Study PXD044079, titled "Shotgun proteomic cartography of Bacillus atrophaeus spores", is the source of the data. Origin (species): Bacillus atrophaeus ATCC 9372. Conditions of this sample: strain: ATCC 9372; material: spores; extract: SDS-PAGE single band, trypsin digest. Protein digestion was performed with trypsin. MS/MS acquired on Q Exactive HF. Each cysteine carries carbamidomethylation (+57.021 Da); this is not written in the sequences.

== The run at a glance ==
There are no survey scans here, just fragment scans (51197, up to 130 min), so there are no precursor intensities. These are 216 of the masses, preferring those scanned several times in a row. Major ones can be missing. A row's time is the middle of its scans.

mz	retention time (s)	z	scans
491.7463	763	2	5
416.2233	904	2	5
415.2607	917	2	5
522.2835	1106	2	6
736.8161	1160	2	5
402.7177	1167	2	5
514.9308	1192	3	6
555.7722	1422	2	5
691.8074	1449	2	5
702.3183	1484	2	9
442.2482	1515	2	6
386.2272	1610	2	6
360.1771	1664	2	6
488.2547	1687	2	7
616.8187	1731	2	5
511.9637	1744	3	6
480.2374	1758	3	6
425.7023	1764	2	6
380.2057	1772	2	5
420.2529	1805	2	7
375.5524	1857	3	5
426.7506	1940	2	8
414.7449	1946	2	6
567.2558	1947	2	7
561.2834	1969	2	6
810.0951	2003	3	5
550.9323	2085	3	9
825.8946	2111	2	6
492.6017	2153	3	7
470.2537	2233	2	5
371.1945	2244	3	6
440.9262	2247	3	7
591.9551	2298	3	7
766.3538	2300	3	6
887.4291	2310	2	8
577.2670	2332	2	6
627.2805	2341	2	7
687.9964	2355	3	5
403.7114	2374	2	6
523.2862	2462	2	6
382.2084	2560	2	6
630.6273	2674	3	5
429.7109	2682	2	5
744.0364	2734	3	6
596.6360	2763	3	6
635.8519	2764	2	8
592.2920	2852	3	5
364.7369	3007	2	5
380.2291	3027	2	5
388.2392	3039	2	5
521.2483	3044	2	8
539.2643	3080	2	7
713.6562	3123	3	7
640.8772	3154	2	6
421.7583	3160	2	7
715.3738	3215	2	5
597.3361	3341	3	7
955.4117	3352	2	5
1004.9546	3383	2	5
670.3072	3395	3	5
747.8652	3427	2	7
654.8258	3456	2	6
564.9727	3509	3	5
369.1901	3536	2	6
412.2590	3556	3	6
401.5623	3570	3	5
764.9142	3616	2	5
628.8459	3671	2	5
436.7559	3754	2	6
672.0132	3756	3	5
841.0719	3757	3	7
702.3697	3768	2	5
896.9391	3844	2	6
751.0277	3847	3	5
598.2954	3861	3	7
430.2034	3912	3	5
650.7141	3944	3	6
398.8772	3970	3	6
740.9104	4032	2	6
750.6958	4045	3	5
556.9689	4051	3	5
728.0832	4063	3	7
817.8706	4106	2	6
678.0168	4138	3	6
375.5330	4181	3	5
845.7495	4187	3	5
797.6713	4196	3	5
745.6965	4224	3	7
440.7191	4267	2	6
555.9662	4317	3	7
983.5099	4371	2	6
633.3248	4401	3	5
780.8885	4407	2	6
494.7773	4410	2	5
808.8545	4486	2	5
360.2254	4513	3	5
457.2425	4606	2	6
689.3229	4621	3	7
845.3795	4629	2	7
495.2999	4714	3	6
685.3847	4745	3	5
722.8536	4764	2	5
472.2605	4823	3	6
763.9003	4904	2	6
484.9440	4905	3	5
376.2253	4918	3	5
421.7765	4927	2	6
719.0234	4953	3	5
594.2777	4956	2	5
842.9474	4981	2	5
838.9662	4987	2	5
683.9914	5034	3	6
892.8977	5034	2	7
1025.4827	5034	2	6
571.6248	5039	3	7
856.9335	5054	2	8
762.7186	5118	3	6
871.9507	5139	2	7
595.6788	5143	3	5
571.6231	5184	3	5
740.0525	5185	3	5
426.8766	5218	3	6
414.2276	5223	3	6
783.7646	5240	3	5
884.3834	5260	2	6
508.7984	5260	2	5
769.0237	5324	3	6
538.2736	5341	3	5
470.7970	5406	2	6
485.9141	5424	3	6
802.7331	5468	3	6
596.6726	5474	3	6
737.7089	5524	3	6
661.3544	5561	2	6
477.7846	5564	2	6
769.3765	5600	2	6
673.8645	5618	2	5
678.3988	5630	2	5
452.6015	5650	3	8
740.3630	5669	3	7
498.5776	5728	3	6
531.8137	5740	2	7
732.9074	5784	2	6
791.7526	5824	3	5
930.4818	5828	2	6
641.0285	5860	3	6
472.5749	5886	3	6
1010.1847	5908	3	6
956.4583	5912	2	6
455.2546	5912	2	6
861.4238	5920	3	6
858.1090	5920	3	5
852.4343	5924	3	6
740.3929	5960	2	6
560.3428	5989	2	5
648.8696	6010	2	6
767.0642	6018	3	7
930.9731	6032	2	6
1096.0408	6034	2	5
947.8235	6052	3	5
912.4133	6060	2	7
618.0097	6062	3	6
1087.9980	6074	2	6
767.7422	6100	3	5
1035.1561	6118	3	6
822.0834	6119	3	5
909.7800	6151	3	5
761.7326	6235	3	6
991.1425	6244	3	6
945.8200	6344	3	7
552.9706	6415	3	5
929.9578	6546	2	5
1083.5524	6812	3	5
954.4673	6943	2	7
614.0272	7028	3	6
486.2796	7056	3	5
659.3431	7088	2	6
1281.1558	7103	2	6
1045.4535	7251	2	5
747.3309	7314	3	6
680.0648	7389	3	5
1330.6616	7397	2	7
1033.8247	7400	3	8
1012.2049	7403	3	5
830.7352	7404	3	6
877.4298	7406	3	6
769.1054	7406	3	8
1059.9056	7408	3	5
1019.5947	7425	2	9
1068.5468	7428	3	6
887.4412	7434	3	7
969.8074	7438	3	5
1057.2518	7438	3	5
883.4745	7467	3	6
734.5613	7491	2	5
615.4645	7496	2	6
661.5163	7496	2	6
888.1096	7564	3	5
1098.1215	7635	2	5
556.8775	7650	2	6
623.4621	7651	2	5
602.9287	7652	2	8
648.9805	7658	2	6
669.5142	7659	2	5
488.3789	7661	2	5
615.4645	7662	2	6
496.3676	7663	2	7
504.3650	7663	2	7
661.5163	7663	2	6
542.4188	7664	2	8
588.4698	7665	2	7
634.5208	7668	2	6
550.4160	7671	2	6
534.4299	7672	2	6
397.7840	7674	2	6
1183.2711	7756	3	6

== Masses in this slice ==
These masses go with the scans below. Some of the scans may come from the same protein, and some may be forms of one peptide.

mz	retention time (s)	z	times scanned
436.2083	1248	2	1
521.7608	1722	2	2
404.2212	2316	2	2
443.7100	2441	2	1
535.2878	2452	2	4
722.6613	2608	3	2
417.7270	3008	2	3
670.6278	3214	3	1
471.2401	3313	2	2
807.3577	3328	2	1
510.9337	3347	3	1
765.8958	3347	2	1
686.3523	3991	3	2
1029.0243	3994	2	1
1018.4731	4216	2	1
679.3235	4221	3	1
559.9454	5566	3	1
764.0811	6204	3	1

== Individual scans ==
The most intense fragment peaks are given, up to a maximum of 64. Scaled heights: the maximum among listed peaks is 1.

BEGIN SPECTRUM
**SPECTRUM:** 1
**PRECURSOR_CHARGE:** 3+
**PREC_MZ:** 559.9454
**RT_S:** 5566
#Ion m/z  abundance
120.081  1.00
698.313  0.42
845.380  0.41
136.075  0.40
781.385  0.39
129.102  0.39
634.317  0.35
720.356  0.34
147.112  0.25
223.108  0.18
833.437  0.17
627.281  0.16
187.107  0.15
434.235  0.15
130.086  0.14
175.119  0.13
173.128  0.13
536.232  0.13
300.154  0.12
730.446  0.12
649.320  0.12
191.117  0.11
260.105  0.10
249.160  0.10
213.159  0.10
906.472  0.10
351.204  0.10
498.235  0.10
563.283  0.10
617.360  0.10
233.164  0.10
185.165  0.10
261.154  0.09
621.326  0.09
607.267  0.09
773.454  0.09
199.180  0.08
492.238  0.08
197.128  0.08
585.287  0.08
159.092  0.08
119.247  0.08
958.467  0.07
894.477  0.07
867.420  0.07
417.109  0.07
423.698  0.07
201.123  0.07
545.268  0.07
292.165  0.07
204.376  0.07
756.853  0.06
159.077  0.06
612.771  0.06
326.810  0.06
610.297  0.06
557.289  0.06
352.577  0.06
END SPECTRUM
Assignments: F immonium (120.081) | y1-H2O+ (129.102) | y1-NH3+ (130.086) | Y immonium (136.075) | y1+ (147.112) | b4-NH3++ (260.105) | b2+ (292.165) | DIA internal (300.154) | y3+ (351.204) | y4-CH4SO+ (434.235) | y4+ (498.235) | b4+ (536.232) | y10-NH3++ (563.283) | a5+ (621.326) | y5+ (627.281) | y6-CH4SO+ (634.317) | b5+ (649.320) | y6+ (698.313) | b6+ (720.356) | y7-CH4SO+ (781.385) | b7+ (833.437) | y7+ (845.380) | y8+ (958.467)
Ranked matches:
- YKEDIALFAEM(ox)GFK	0.99
Source protein: Aryl-phospho-beta-d-glucosidase (BATR1942_17655, A0ABN3ZHN1)

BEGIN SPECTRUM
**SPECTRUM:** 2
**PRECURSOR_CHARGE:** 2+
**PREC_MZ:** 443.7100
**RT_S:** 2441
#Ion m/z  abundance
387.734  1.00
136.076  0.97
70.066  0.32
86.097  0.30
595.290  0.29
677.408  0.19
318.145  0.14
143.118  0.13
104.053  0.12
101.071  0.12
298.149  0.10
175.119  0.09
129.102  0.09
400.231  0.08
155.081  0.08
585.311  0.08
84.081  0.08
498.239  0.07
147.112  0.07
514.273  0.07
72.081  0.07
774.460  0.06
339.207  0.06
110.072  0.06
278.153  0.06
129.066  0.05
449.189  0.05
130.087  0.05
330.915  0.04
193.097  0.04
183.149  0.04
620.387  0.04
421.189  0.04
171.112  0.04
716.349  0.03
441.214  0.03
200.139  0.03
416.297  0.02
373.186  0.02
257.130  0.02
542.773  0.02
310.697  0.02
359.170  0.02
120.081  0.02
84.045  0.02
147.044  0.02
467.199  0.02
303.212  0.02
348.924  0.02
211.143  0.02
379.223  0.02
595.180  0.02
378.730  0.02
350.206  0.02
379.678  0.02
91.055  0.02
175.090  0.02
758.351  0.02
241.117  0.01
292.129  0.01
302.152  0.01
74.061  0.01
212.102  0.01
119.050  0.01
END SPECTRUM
Assignments: P immonium (70.066) | K-NH3 immonium (84.081) | a2+ (101.071) | M immonium (104.053) | b2+ (129.066) | y1-H2O+ (129.102) | y1-NH3+ (130.087) | Y immonium (136.076) | y1+ (147.112) | PG internal (155.081) | y2+ (278.153) | b3+ (292.129) | y5++ (298.149) | YPG internal (318.145) | y6++ (379.678) | y3+ (441.214) | y4+ (498.239) | y5+ (595.290) | y6+ (758.351)
Ranked matches:
- GAYPGYMK	0.99
Source protein: Aryl-phospho-beta-d-glucosidase (BATR1942_17655, A0ABN3ZHN1)
Probable second peptide in the scan: GLMANPAGR, 2+, precursor 443.73. Ions: b2+ (171.112) | y1+ (175.119) | b3+ (302.152) | y4+ (400.231) | y5+ (514.273) | y6+ (585.311) | y7+ (716.349)

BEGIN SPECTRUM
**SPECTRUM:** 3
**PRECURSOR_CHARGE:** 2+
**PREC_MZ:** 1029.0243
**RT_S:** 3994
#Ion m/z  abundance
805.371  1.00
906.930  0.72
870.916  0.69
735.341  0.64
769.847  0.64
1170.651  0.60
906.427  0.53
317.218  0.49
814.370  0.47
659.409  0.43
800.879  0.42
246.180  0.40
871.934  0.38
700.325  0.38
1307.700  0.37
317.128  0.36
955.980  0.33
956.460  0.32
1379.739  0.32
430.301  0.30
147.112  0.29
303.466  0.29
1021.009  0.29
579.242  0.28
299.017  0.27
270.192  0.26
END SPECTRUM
Assignments: y1+ (147.112) | y2+ (246.180) | b3+ (317.128) | y3+ (317.218) | y4+ (430.301) | y7+ (659.409) | b13++ (735.341) | b14-H2O++ (769.847) | b15-H2O++ (805.371) | b15++ (814.370) | b16++ (870.916) | b17++ (906.427) | b17++ isotope (906.930) | b18++ (955.980) | y11+ (1170.651) | y12+ (1307.700)
Ranked matches:
- NAMYQAAHHQFVASALAVK	0.99
Source protein: Aryl-phospho-beta-d-glucosidase (BATR1942_17655, A0ABN3ZHN1)

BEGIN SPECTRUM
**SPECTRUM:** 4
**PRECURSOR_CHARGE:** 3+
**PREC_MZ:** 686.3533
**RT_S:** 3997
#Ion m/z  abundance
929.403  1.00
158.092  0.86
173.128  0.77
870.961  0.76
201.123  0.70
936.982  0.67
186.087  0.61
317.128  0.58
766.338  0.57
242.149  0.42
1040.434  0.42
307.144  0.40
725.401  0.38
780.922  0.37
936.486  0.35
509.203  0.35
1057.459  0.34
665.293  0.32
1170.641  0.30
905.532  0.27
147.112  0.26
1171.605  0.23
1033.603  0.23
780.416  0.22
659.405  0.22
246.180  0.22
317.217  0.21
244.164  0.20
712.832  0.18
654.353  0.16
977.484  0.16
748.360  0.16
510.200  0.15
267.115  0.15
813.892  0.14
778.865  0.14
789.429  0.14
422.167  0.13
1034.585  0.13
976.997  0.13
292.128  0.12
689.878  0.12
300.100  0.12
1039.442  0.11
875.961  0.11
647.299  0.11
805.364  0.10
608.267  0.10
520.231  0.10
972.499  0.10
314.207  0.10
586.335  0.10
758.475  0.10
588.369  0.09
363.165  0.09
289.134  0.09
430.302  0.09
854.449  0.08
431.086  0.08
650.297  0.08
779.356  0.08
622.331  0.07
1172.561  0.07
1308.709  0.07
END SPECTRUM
The same neutral mass as scan 3, at another charge and at about the same time. Recurring here: scan 3's b3+, y1+, y2+, y3+, y4+ and y7+.
Assignments: y1+ (147.112) | a2+ (158.092) | b2+ (186.087) | y2+ (246.180) | a3+ (289.134) | YQ internal (292.128) | b3-NH3+ (300.100) | b3+ (317.128) | y3+ (317.217) | YQA internal (363.165) | y4+ (430.302) | y6+ (588.369) | y7+ (659.405) | y13++ (689.878) | y14++ (725.401) | y8+ (758.475) | b14++ (778.865) | y15-H2O++ (780.416) | y15-NH3++ (780.922) | y15++ (789.429) | b15-H2O++ (805.364) | y16++ (870.961) | y9+ (905.532) | y17++ (936.486) | y17++ isotope (936.982) | y10+ (1033.603)
Ranked matches:
- NAMYQAAHHQFVASALAVK	0.99
Source protein: Aryl-phospho-beta-d-glucosidase (BATR1942_17655, A0ABN3ZHN1)
Probable second peptide in the scan: SIIQYTGVSDCK, 2+, precursor 685.84. Ions: b2+ (201.123) | y2+ (307.144) | b3+ (314.207) | y3+ (422.167) | y4+ (509.203) | y5+ (608.267) | y6+ (665.293) | y7+ (766.338) | y8+ (929.403) | y9+ (1057.459)

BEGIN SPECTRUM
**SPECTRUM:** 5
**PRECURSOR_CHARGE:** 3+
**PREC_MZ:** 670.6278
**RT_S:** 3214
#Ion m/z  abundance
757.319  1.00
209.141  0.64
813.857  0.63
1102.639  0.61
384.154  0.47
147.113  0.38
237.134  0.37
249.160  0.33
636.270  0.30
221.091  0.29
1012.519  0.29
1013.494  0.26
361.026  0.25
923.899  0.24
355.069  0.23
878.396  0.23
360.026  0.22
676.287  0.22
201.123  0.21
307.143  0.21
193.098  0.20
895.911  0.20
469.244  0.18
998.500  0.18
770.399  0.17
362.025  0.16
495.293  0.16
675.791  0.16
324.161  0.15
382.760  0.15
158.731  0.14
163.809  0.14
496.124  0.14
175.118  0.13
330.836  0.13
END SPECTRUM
Assignments: y1+ (147.113) | a2+ (193.098) | b2+ (221.091) | y2+ (307.143) | b3+ (384.154) | y6+ (636.270) | y12++ (675.791) | y12++ isotope (676.287) | y13++ (757.319) | y14++ (813.857) | y16++ (923.899)
Ranked matches:
- YGYIYVDRDNDGNGTCK	0.99
Source protein: Aryl-phospho-beta-d-glucosidase (BATR1942_17655, A0ABN3ZHN1)

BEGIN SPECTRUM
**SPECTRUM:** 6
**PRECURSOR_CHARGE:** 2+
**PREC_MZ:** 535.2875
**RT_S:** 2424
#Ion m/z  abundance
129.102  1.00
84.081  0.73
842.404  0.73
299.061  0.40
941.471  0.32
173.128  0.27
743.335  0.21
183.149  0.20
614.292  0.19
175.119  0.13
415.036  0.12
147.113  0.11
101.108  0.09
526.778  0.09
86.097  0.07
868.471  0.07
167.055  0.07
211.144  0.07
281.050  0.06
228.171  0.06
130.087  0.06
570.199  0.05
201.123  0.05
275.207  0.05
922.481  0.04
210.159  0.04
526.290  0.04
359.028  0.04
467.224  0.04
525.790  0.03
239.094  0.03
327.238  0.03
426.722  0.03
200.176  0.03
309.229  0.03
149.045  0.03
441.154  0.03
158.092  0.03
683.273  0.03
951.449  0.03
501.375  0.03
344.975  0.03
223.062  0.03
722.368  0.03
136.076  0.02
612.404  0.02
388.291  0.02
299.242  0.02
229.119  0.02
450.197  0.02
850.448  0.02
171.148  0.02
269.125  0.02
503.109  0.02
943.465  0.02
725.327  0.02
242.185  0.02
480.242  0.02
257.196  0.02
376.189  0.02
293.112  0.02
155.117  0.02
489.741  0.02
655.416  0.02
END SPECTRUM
Assignments: K-NH3 immonium (84.081) | a1+ (101.108) | Y immonium (136.076) | y1-NH3+ (158.092) | y1+ (175.119) | a2+ (200.176) | b2-H2O+ (210.159) | b2-NH3+ (211.144) | b2+ (228.171) | a3+ (299.242) | b3-H2O+ (309.229) | b3+ (327.238) | y3-NH3+ (450.197) | y3+ (467.224) | precursor-NH3++ (526.778) | y4+ (614.292) | y5-H2O+ (725.327) | y5+ (743.335) | y6+ (842.404) | y7+ (941.471)
Ranked matches:
- KVVEFYER	0.99
Source protein: Aryl-phospho-beta-d-glucosidase (BATR1942_17655, A0ABN3ZHN1)

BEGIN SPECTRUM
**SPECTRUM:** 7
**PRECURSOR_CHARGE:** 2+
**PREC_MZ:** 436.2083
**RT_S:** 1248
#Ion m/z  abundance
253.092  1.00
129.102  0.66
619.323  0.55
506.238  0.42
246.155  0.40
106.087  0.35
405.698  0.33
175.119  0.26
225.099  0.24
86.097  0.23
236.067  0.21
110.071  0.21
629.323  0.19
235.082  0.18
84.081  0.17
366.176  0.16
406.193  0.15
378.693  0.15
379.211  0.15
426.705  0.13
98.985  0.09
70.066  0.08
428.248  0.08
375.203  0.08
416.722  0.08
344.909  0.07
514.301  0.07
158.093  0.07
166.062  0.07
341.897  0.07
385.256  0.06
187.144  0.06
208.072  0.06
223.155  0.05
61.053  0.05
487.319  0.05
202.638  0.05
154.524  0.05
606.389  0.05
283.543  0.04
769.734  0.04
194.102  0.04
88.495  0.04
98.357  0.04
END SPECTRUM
Assignments: L/I immonium (86.097) | H immonium (110.071) | y1-NH3+ (158.093) | y1+ (175.119) | a2+ (225.099) | b2-H2O+ (235.082) | y2+ (246.155) | b2+ (253.092) | b3+ (366.176) | y3+ (375.203) | y6++ (378.693) | y4+ (506.238) | y5+ (619.323)
Ranked matches:
- DHLMEAR	0.99
Source protein: Aryl-phospho-beta-d-glucosidase (BATR1942_17655, A0ABN3ZHN1)

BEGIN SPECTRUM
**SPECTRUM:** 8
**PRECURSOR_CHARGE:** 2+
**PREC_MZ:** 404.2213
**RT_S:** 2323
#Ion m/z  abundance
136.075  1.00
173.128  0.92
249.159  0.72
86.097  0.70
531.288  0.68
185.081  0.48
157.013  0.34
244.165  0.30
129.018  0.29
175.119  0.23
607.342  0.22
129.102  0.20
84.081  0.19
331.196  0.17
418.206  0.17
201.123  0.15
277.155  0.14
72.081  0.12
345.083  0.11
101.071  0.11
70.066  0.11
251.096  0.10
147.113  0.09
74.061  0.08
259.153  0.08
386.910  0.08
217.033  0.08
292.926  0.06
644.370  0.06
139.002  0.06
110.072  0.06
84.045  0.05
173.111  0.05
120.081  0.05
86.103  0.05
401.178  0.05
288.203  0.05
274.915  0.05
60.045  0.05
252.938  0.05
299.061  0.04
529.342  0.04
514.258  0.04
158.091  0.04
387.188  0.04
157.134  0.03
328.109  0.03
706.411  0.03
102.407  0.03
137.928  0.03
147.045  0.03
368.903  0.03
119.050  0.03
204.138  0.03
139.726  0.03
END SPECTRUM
Assignments: L/I immonium (86.097) | Y immonium (136.075) | y1-NH3+ (158.091) | y1+ (175.119) | a2+ (249.159) | b2+ (277.155) | y2+ (288.203) | y5-NH3+ (514.258) | y5+ (531.288) | y6+ (644.370)
Ranked matches:
- YLADGIR	0.90
Source protein: DNA wielding protein mobile element region (BATR1942_00015, A0ABN3Z7C0)

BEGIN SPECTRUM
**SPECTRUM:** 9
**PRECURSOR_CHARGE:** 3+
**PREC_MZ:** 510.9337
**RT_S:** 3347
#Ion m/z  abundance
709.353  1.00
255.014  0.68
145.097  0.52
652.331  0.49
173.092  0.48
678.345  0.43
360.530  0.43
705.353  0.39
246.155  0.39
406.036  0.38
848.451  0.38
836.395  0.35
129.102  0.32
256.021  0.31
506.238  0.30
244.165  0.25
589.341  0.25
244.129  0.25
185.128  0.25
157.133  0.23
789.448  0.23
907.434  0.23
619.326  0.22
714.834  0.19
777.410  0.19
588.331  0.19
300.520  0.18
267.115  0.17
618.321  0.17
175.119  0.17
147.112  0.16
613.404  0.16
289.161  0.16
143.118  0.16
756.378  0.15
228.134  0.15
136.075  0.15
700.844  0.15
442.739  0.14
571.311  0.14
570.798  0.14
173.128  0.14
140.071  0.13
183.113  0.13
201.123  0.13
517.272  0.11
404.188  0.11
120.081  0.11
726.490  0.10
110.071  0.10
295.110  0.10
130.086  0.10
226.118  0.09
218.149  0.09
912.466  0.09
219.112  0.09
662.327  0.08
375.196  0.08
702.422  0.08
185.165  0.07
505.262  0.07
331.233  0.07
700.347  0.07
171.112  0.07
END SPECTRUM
Compared with scan 7, the neutral mass is about 659.38 Da heavier. Recurring here: scan 7's y1+, y2+, y3+, y4+ and y5+. Shifted by that mass: that scan's b2+ to 912.466 (b7+ here).
Assignments: H immonium (110.071) | Y immonium (136.075) | y1+ (175.119) | b2+ (228.134) | y2+ (246.155) | y3+ (375.196) | precursor-NH3+++ (505.262) | y4+ (506.238) | y9++ (570.798) | y5+ (619.326) | y10++ (652.331) | y11-H2O++ (700.347) | y11-NH3++ (700.844) | y11++ (709.353) | y6+ (756.378) | b7+ (912.466)
Ranked matches:
- INYLRDHLMEAR	0.99
Source protein: Aryl-phospho-beta-d-glucosidase (BATR1942_17655, A0ABN3ZHN1)

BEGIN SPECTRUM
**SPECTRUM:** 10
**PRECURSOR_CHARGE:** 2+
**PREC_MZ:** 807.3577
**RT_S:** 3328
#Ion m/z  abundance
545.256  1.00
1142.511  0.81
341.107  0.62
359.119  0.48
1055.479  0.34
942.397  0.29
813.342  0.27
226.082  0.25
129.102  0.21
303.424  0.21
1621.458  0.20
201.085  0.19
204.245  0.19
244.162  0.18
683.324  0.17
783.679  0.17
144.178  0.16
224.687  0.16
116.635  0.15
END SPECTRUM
Assignments: y1-H2O+ (129.102) | b2-H2O+ (226.082) | b3-H2O+ (341.107) | b3+ (359.119) | y5+ (545.256) | y8+ (942.397) | y9+ (1055.479) | y10+ (1142.511)
Ranked matches:
- ENDISIEMHPGDEK	0.90
Source protein: Aryl-phospho-beta-d-glucosidase (BATR1942_17655, A0ABN3ZHN1)

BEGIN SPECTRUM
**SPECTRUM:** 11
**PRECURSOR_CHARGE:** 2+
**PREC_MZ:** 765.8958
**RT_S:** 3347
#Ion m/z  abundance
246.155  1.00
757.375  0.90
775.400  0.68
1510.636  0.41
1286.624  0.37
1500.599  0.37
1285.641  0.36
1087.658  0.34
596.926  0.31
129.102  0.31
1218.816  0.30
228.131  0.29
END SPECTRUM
Assignments: b2+ (228.131) | y2+ (246.155) | precursor-NH3++ (757.375) | b6+ (775.400) | b10+ (1285.641) | y10-NH3+ (1286.624)
Ranked matches:
- INYLRDHLMEAR	0.90
Source protein: Aryl-phospho-beta-d-glucosidase (BATR1942_17655, A0ABN3ZHN1)

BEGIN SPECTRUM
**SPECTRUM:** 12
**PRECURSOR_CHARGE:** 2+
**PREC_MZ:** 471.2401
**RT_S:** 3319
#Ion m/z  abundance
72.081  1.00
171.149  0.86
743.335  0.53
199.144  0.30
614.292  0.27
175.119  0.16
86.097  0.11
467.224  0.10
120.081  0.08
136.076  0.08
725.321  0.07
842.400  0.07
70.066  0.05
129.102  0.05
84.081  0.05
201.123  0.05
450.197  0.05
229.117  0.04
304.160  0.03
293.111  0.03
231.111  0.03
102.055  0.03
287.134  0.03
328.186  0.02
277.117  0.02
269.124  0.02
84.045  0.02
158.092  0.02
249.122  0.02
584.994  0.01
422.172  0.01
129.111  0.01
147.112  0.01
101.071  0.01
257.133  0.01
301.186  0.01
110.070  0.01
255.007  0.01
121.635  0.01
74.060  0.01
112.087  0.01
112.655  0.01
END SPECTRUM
Against scan 6, this peptide measures about 128.09 Da lighter. The peaks in common include scan 6's y1+, y3+, y4+, y5+ and y6+. Shifted by that mass: scan 6's b3+ to 199.144 (b2+ here).
Assignments: V immonium (72.081) | E-H2O immonium (84.045) | E immonium (102.055) | R-NH3 immonium (112.087) | F immonium (120.081) | Y immonium (136.076) | y1-NH3+ (158.092) | a2+ (171.149) | y1+ (175.119) | b2+ (199.144) | VE-CO internal (201.123) | VE internal (229.117) | EF-CO internal (249.122) | EF internal (277.117) | y2-NH3+ (287.134) | YE internal (293.111) | y2+ (304.160) | b3+ (328.186) | y3-NH3+ (450.197) | y3+ (467.224) | y4+ (614.292) | y5-H2O+ (725.321) | y5+ (743.335) | y6+ (842.400)
Ranked matches:
- VVEFYER	0.99
Source protein: Aryl-phospho-beta-d-glucosidase (BATR1942_17655, A0ABN3ZHN1)

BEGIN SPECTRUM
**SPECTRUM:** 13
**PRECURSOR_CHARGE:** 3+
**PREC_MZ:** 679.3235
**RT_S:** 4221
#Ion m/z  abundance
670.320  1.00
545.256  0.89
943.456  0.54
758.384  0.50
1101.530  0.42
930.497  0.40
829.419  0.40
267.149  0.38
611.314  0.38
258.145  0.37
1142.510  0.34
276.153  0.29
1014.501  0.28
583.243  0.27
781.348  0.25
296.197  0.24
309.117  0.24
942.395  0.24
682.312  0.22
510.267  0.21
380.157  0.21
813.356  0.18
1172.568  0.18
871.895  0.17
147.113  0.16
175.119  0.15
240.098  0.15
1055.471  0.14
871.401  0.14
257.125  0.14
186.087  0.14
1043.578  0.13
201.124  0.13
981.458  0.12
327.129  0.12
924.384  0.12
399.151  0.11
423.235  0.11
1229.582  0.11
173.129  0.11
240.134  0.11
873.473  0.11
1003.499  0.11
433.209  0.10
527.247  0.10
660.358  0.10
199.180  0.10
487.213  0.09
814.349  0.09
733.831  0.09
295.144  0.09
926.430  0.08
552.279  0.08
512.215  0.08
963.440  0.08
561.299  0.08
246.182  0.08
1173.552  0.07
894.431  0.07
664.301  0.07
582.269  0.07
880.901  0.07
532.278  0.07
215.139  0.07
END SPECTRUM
Against scan 10, the neutral mass is about 422.25 Da heavier. The peaks in common include scan 10's y5+, y8+, y9+ and y10+.
Assignments: y1+ (147.113) | y2-H2O+ (258.145) | a2+ (267.149) | y2+ (276.153) | b2+ (295.144) | PGDE internal (399.151) | b3+ (423.235) | KEND internal (487.213) | y5-H2O+ (527.247) | y5+ (545.256) | b4+ (552.279) | y6-H2O+ (664.301) | y6+ (682.312) | y13-H2O++ (733.831) | b6+ (781.348) | y7+ (813.356) | y15++ (871.401) | b15-H2O++ (871.895) | b15++ (880.901) | b7+ (894.431) | y8-H2O+ (924.384) | y8+ (942.395) | b8-H2O+ (963.440) | b8+ (981.458) | y9+ (1055.471) | y10+ (1142.510)
Ranked matches:
- FFKENDISIEMHPGDEK	0.90
Source protein: Aryl-phospho-beta-d-glucosidase (BATR1942_17655, A0ABN3ZHN1)
Probable second peptide in the scan: QGASANAFTSFTR, 2+, precursor 679.33. Ions: y1+ (175.119) | b2+ (186.087) | b3+ (257.125) | y4+ (510.267) | y5+ (611.314) | y6+ (758.384) | y7+ (829.419) | y8+ (943.456) | y9+ (1014.501) | y10+ (1101.530) | y11+ (1172.568) | y12+ (1229.582)

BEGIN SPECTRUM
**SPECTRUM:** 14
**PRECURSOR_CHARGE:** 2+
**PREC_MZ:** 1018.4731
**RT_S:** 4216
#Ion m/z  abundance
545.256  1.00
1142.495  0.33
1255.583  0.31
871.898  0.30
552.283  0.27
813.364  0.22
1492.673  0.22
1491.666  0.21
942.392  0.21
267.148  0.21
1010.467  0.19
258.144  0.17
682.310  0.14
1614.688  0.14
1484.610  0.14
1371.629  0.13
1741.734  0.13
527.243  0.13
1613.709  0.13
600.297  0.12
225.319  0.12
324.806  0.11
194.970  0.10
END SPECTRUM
Same neutral mass as scan 13, at another charge and at about the same time. The peaks in common include that scan's b4+, y5+, y6+, y7+, y8+ and y10+.
Assignments: y2-H2O+ (258.144) | a2+ (267.148) | y5-H2O+ (527.243) | y5+ (545.256) | b4+ (552.283) | y6+ (682.310) | y7+ (813.364) | b15-H2O++ (871.898) | y8+ (942.392) | y10+ (1142.495) | y11+ (1255.583) | b12+ (1491.666) | b12+ isotope (1492.673) | y14+ (1613.709)
Ranked matches:
- FFKENDISIEMHPGDEK	0.99
Source protein: Aryl-phospho-beta-d-glucosidase (BATR1942_17655, A0ABN3ZHN1)

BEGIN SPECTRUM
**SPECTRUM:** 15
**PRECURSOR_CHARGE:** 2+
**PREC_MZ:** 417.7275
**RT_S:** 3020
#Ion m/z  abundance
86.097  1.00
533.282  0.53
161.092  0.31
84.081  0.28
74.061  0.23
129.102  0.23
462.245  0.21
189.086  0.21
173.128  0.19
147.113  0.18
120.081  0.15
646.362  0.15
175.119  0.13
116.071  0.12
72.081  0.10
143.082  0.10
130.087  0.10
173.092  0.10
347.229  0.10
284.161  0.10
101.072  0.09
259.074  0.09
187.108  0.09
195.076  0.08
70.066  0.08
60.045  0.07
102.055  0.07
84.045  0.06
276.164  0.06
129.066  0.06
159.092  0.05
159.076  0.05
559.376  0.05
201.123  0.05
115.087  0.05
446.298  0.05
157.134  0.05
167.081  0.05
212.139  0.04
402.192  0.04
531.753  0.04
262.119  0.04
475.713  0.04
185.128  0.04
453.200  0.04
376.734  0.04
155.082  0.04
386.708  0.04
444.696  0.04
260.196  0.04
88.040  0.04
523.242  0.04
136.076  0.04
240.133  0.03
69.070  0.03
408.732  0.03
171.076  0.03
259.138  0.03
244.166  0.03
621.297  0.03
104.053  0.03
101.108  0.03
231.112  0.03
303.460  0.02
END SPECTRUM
Assignments: S immonium (60.045) | a1+ (74.061) | L/I immonium (86.097) | IA-CO internal (157.134) | W immonium (159.092) | a2+ (161.092) | b2-H2O+ (171.076) | SI-CO internal (173.128) | y1+ (175.119) | IA internal (185.128) | b2+ (189.086) | SI internal (201.123) | y2-NH3+ (259.138) | y2+ (276.164) | b3-H2O+ (284.161) | y3+ (462.245) | y4+ (533.282) | y5+ (646.362)
Ranked matches:
- TSIAWTR	0.99
Source protein: Aryl-phospho-beta-d-glucosidase (BATR1942_17655, A0ABN3ZHN1)

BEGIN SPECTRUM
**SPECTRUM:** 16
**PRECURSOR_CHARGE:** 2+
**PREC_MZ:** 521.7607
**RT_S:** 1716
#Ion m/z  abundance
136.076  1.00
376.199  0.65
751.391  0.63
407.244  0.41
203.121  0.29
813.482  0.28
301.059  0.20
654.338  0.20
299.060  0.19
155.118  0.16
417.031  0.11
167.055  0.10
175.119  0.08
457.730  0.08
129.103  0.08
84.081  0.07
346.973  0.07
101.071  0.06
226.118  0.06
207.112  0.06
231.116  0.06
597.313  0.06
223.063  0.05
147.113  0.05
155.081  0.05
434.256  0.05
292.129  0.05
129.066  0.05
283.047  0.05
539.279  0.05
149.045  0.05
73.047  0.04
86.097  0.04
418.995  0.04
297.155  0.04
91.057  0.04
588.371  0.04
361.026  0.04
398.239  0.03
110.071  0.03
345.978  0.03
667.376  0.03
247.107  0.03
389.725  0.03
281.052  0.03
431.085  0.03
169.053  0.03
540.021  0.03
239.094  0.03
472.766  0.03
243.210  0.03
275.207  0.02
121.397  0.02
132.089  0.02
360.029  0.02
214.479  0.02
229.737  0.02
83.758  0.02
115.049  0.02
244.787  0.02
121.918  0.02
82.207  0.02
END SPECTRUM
Relative to scan 2, this peptide measures about 156.10 Da heavier. Shared peaks include scan 2's b2+ and b3+. Moved by the same mass, divided by the ion's charge: that scan's y2+ to 434.256 (y3+ here), y3+ to 597.313 (y4+ here), y4+ to 654.338 (y5+ here), y5+ to 751.391 (y6+ here), y5++ to 376.199 (y6++ here).
Assignments: K-NH3 immonium (84.081) | a2+ (101.071) | b2+ (129.066) | Y immonium (136.076) | PG internal (155.081) | y1+ (175.119) | b3+ (292.129) | y6++ (376.199) | y3+ (434.256) | y7++ (457.730) | y4+ (597.313) | y5+ (654.338) | y6+ (751.391)
Ranked matches:
- GAYPGYMKR	0.99
Source protein: Aryl-phospho-beta-d-glucosidase (BATR1942_17655, A0ABN3ZHN1)

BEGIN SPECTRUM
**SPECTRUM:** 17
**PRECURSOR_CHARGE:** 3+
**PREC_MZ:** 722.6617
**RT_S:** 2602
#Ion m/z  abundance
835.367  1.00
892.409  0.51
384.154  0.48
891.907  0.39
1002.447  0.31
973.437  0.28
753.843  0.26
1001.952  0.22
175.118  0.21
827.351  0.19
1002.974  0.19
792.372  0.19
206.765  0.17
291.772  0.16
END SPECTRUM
Compared with scan 5, the neutral mass is about 156.10 Da heavier. The peaks in common include scan 5's b3+. Moved by the same mass, divided by the ion's charge: that scan's y6+ to 792.372 (y7+ here), y12++ to 753.843 (y13++ here), y13++ to 835.367 (y14++ here), y14++ to 891.907 (y15++ here), y16++ to 1001.952 (y17++ here).
Assignments: y1+ (175.118) | b3+ (384.154) | y13++ (753.843) | y7+ (792.372) | y14++ (835.367) | y15++ (891.907) | y15++ isotope (892.409) | y16++ (973.437) | y17++ (1001.952) | y17++ isotope (1002.447)
Ranked matches:
- YGYIYVDRDNDGNGTCKR	0.90
Source protein: Aryl-phospho-beta-d-glucosidase (BATR1942_17655, A0ABN3ZHN1)

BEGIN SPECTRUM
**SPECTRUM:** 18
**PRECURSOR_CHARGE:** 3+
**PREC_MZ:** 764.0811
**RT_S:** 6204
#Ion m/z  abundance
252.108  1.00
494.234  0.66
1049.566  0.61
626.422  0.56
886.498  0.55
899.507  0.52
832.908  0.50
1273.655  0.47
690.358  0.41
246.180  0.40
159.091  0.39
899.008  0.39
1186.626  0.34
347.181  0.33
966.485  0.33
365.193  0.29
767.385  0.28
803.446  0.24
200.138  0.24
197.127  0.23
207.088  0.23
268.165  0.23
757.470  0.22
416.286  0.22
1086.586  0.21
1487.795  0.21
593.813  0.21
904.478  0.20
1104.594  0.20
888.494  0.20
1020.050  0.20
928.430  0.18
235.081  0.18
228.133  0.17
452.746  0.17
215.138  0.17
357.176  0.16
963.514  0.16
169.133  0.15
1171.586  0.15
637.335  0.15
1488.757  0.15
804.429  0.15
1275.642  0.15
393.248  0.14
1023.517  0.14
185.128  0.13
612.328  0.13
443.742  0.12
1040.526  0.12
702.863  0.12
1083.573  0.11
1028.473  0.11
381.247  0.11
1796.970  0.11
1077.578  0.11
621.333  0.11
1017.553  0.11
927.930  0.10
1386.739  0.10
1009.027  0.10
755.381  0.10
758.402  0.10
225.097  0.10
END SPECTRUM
Assignments: PV-CO internal (169.133) | PV internal (197.127) | NI-CO internal (200.138) | SH-H2O internal (207.088) | IT internal (215.138) | SH internal (225.097) | NI internal (228.133) | b2-NH3+ (235.081) | y2+ (246.180) | b2+ (252.108) | PLG internal (268.165) | b3-H2O+ (347.181) | NIE internal (357.176) | b3+ (365.193) | PLGL internal (381.247) | y4+ (416.286) | b8-H2O++ (443.742) | b8++ (452.746) | b4+ (494.234) | y10++ (593.813) | b11-H2O++ (612.328) | b11++ (621.333) | y6+ (626.422) | y11++ (637.335) | b6+ (690.358) | b12++ (702.863) | y7+ (757.470) | precursor-NH3+++ (758.402) | b13++ (767.385) | b7+ (803.446) | b14++ (832.908) | y8+ (886.498) | y16++ (899.008) | y16++ isotope (899.507) | b8+ (904.478) | y17++ (963.514) | b17++ (966.485) | b9+ (1017.553) | y18++ (1020.050) | y9+ (1049.566) | b10-H2O+ (1086.586) | b10+ (1104.594) | y10+ (1186.626) | y11+ (1273.655) | y12+ (1386.739) | y13+ (1487.795) | y16+ (1796.970)
Ranked matches:
- HNIEPVITISHYEMPLGLVK	0.99
Source protein: Aryl-phospho-beta-d-glucosidase (BATR1942_17655, A0ABN3ZHN1)

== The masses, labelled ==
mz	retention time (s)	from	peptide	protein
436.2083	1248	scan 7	DHLMEAR	Aryl-phospho-beta-d-glucosidase (A0ABN3ZHN1)
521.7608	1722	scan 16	GAYPGYMKR	Aryl-phospho-beta-d-glucosidase (A0ABN3ZHN1)
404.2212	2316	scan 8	YLADGIR	DNA wielding protein mobile element region (A0ABN3Z7C0)
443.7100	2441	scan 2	GAYPGYMK	Aryl-phospho-beta-d-glucosidase (A0ABN3ZHN1)
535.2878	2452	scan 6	KVVEFYER	Aryl-phospho-beta-d-glucosidase (A0ABN3ZHN1)
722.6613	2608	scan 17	YGYIYVDRDNDGNGTCKR	Aryl-phospho-beta-d-glucosidase (A0ABN3ZHN1)
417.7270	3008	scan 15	TSIAWTR	Aryl-phospho-beta-d-glucosidase (A0ABN3ZHN1)
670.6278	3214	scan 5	YGYIYVDRDNDGNGTCK	Aryl-phospho-beta-d-glucosidase (A0ABN3ZHN1)
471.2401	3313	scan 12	VVEFYER	Aryl-phospho-beta-d-glucosidase (A0ABN3ZHN1)
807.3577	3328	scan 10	ENDISIEMHPGDEK	Aryl-phospho-beta-d-glucosidase (A0ABN3ZHN1)
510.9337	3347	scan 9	INYLRDHLMEAR	Aryl-phospho-beta-d-glucosidase (A0ABN3ZHN1)
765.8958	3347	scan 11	INYLRDHLMEAR	Aryl-phospho-beta-d-glucosidase (A0ABN3ZHN1)
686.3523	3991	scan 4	NAMYQAAHHQFVASALAVK	Aryl-phospho-beta-d-glucosidase (A0ABN3ZHN1)
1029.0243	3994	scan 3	NAMYQAAHHQFVASALAVK	Aryl-phospho-beta-d-glucosidase (A0ABN3ZHN1)
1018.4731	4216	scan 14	FFKENDISIEMHPGDEK	Aryl-phospho-beta-d-glucosidase (A0ABN3ZHN1)
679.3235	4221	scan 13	FFKENDISIEMHPGDEK	Aryl-phospho-beta-d-glucosidase (A0ABN3ZHN1)
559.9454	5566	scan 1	YKEDIALFAEM(ox)GFK	Aryl-phospho-beta-d-glucosidase (A0ABN3ZHN1)
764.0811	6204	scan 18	HNIEPVITISHYEMPLGLVK	Aryl-phospho-beta-d-glucosidase (A0ABN3ZHN1)

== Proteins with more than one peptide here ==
- Scans 1, 2, 3, 4, 5, 6, 7, 9, 10, 11, 12, 13, 14, 15, 16, 17 and 18: 14 peptides of Aryl-phospho-beta-d-glucosidase (BATR1942_17655, A0ABN3ZHN1). These scans cover residues 68-81, 85-91, 119-138, 147-154, 199-217, 267-292, 389-400 and 432-449 of its 469 residues.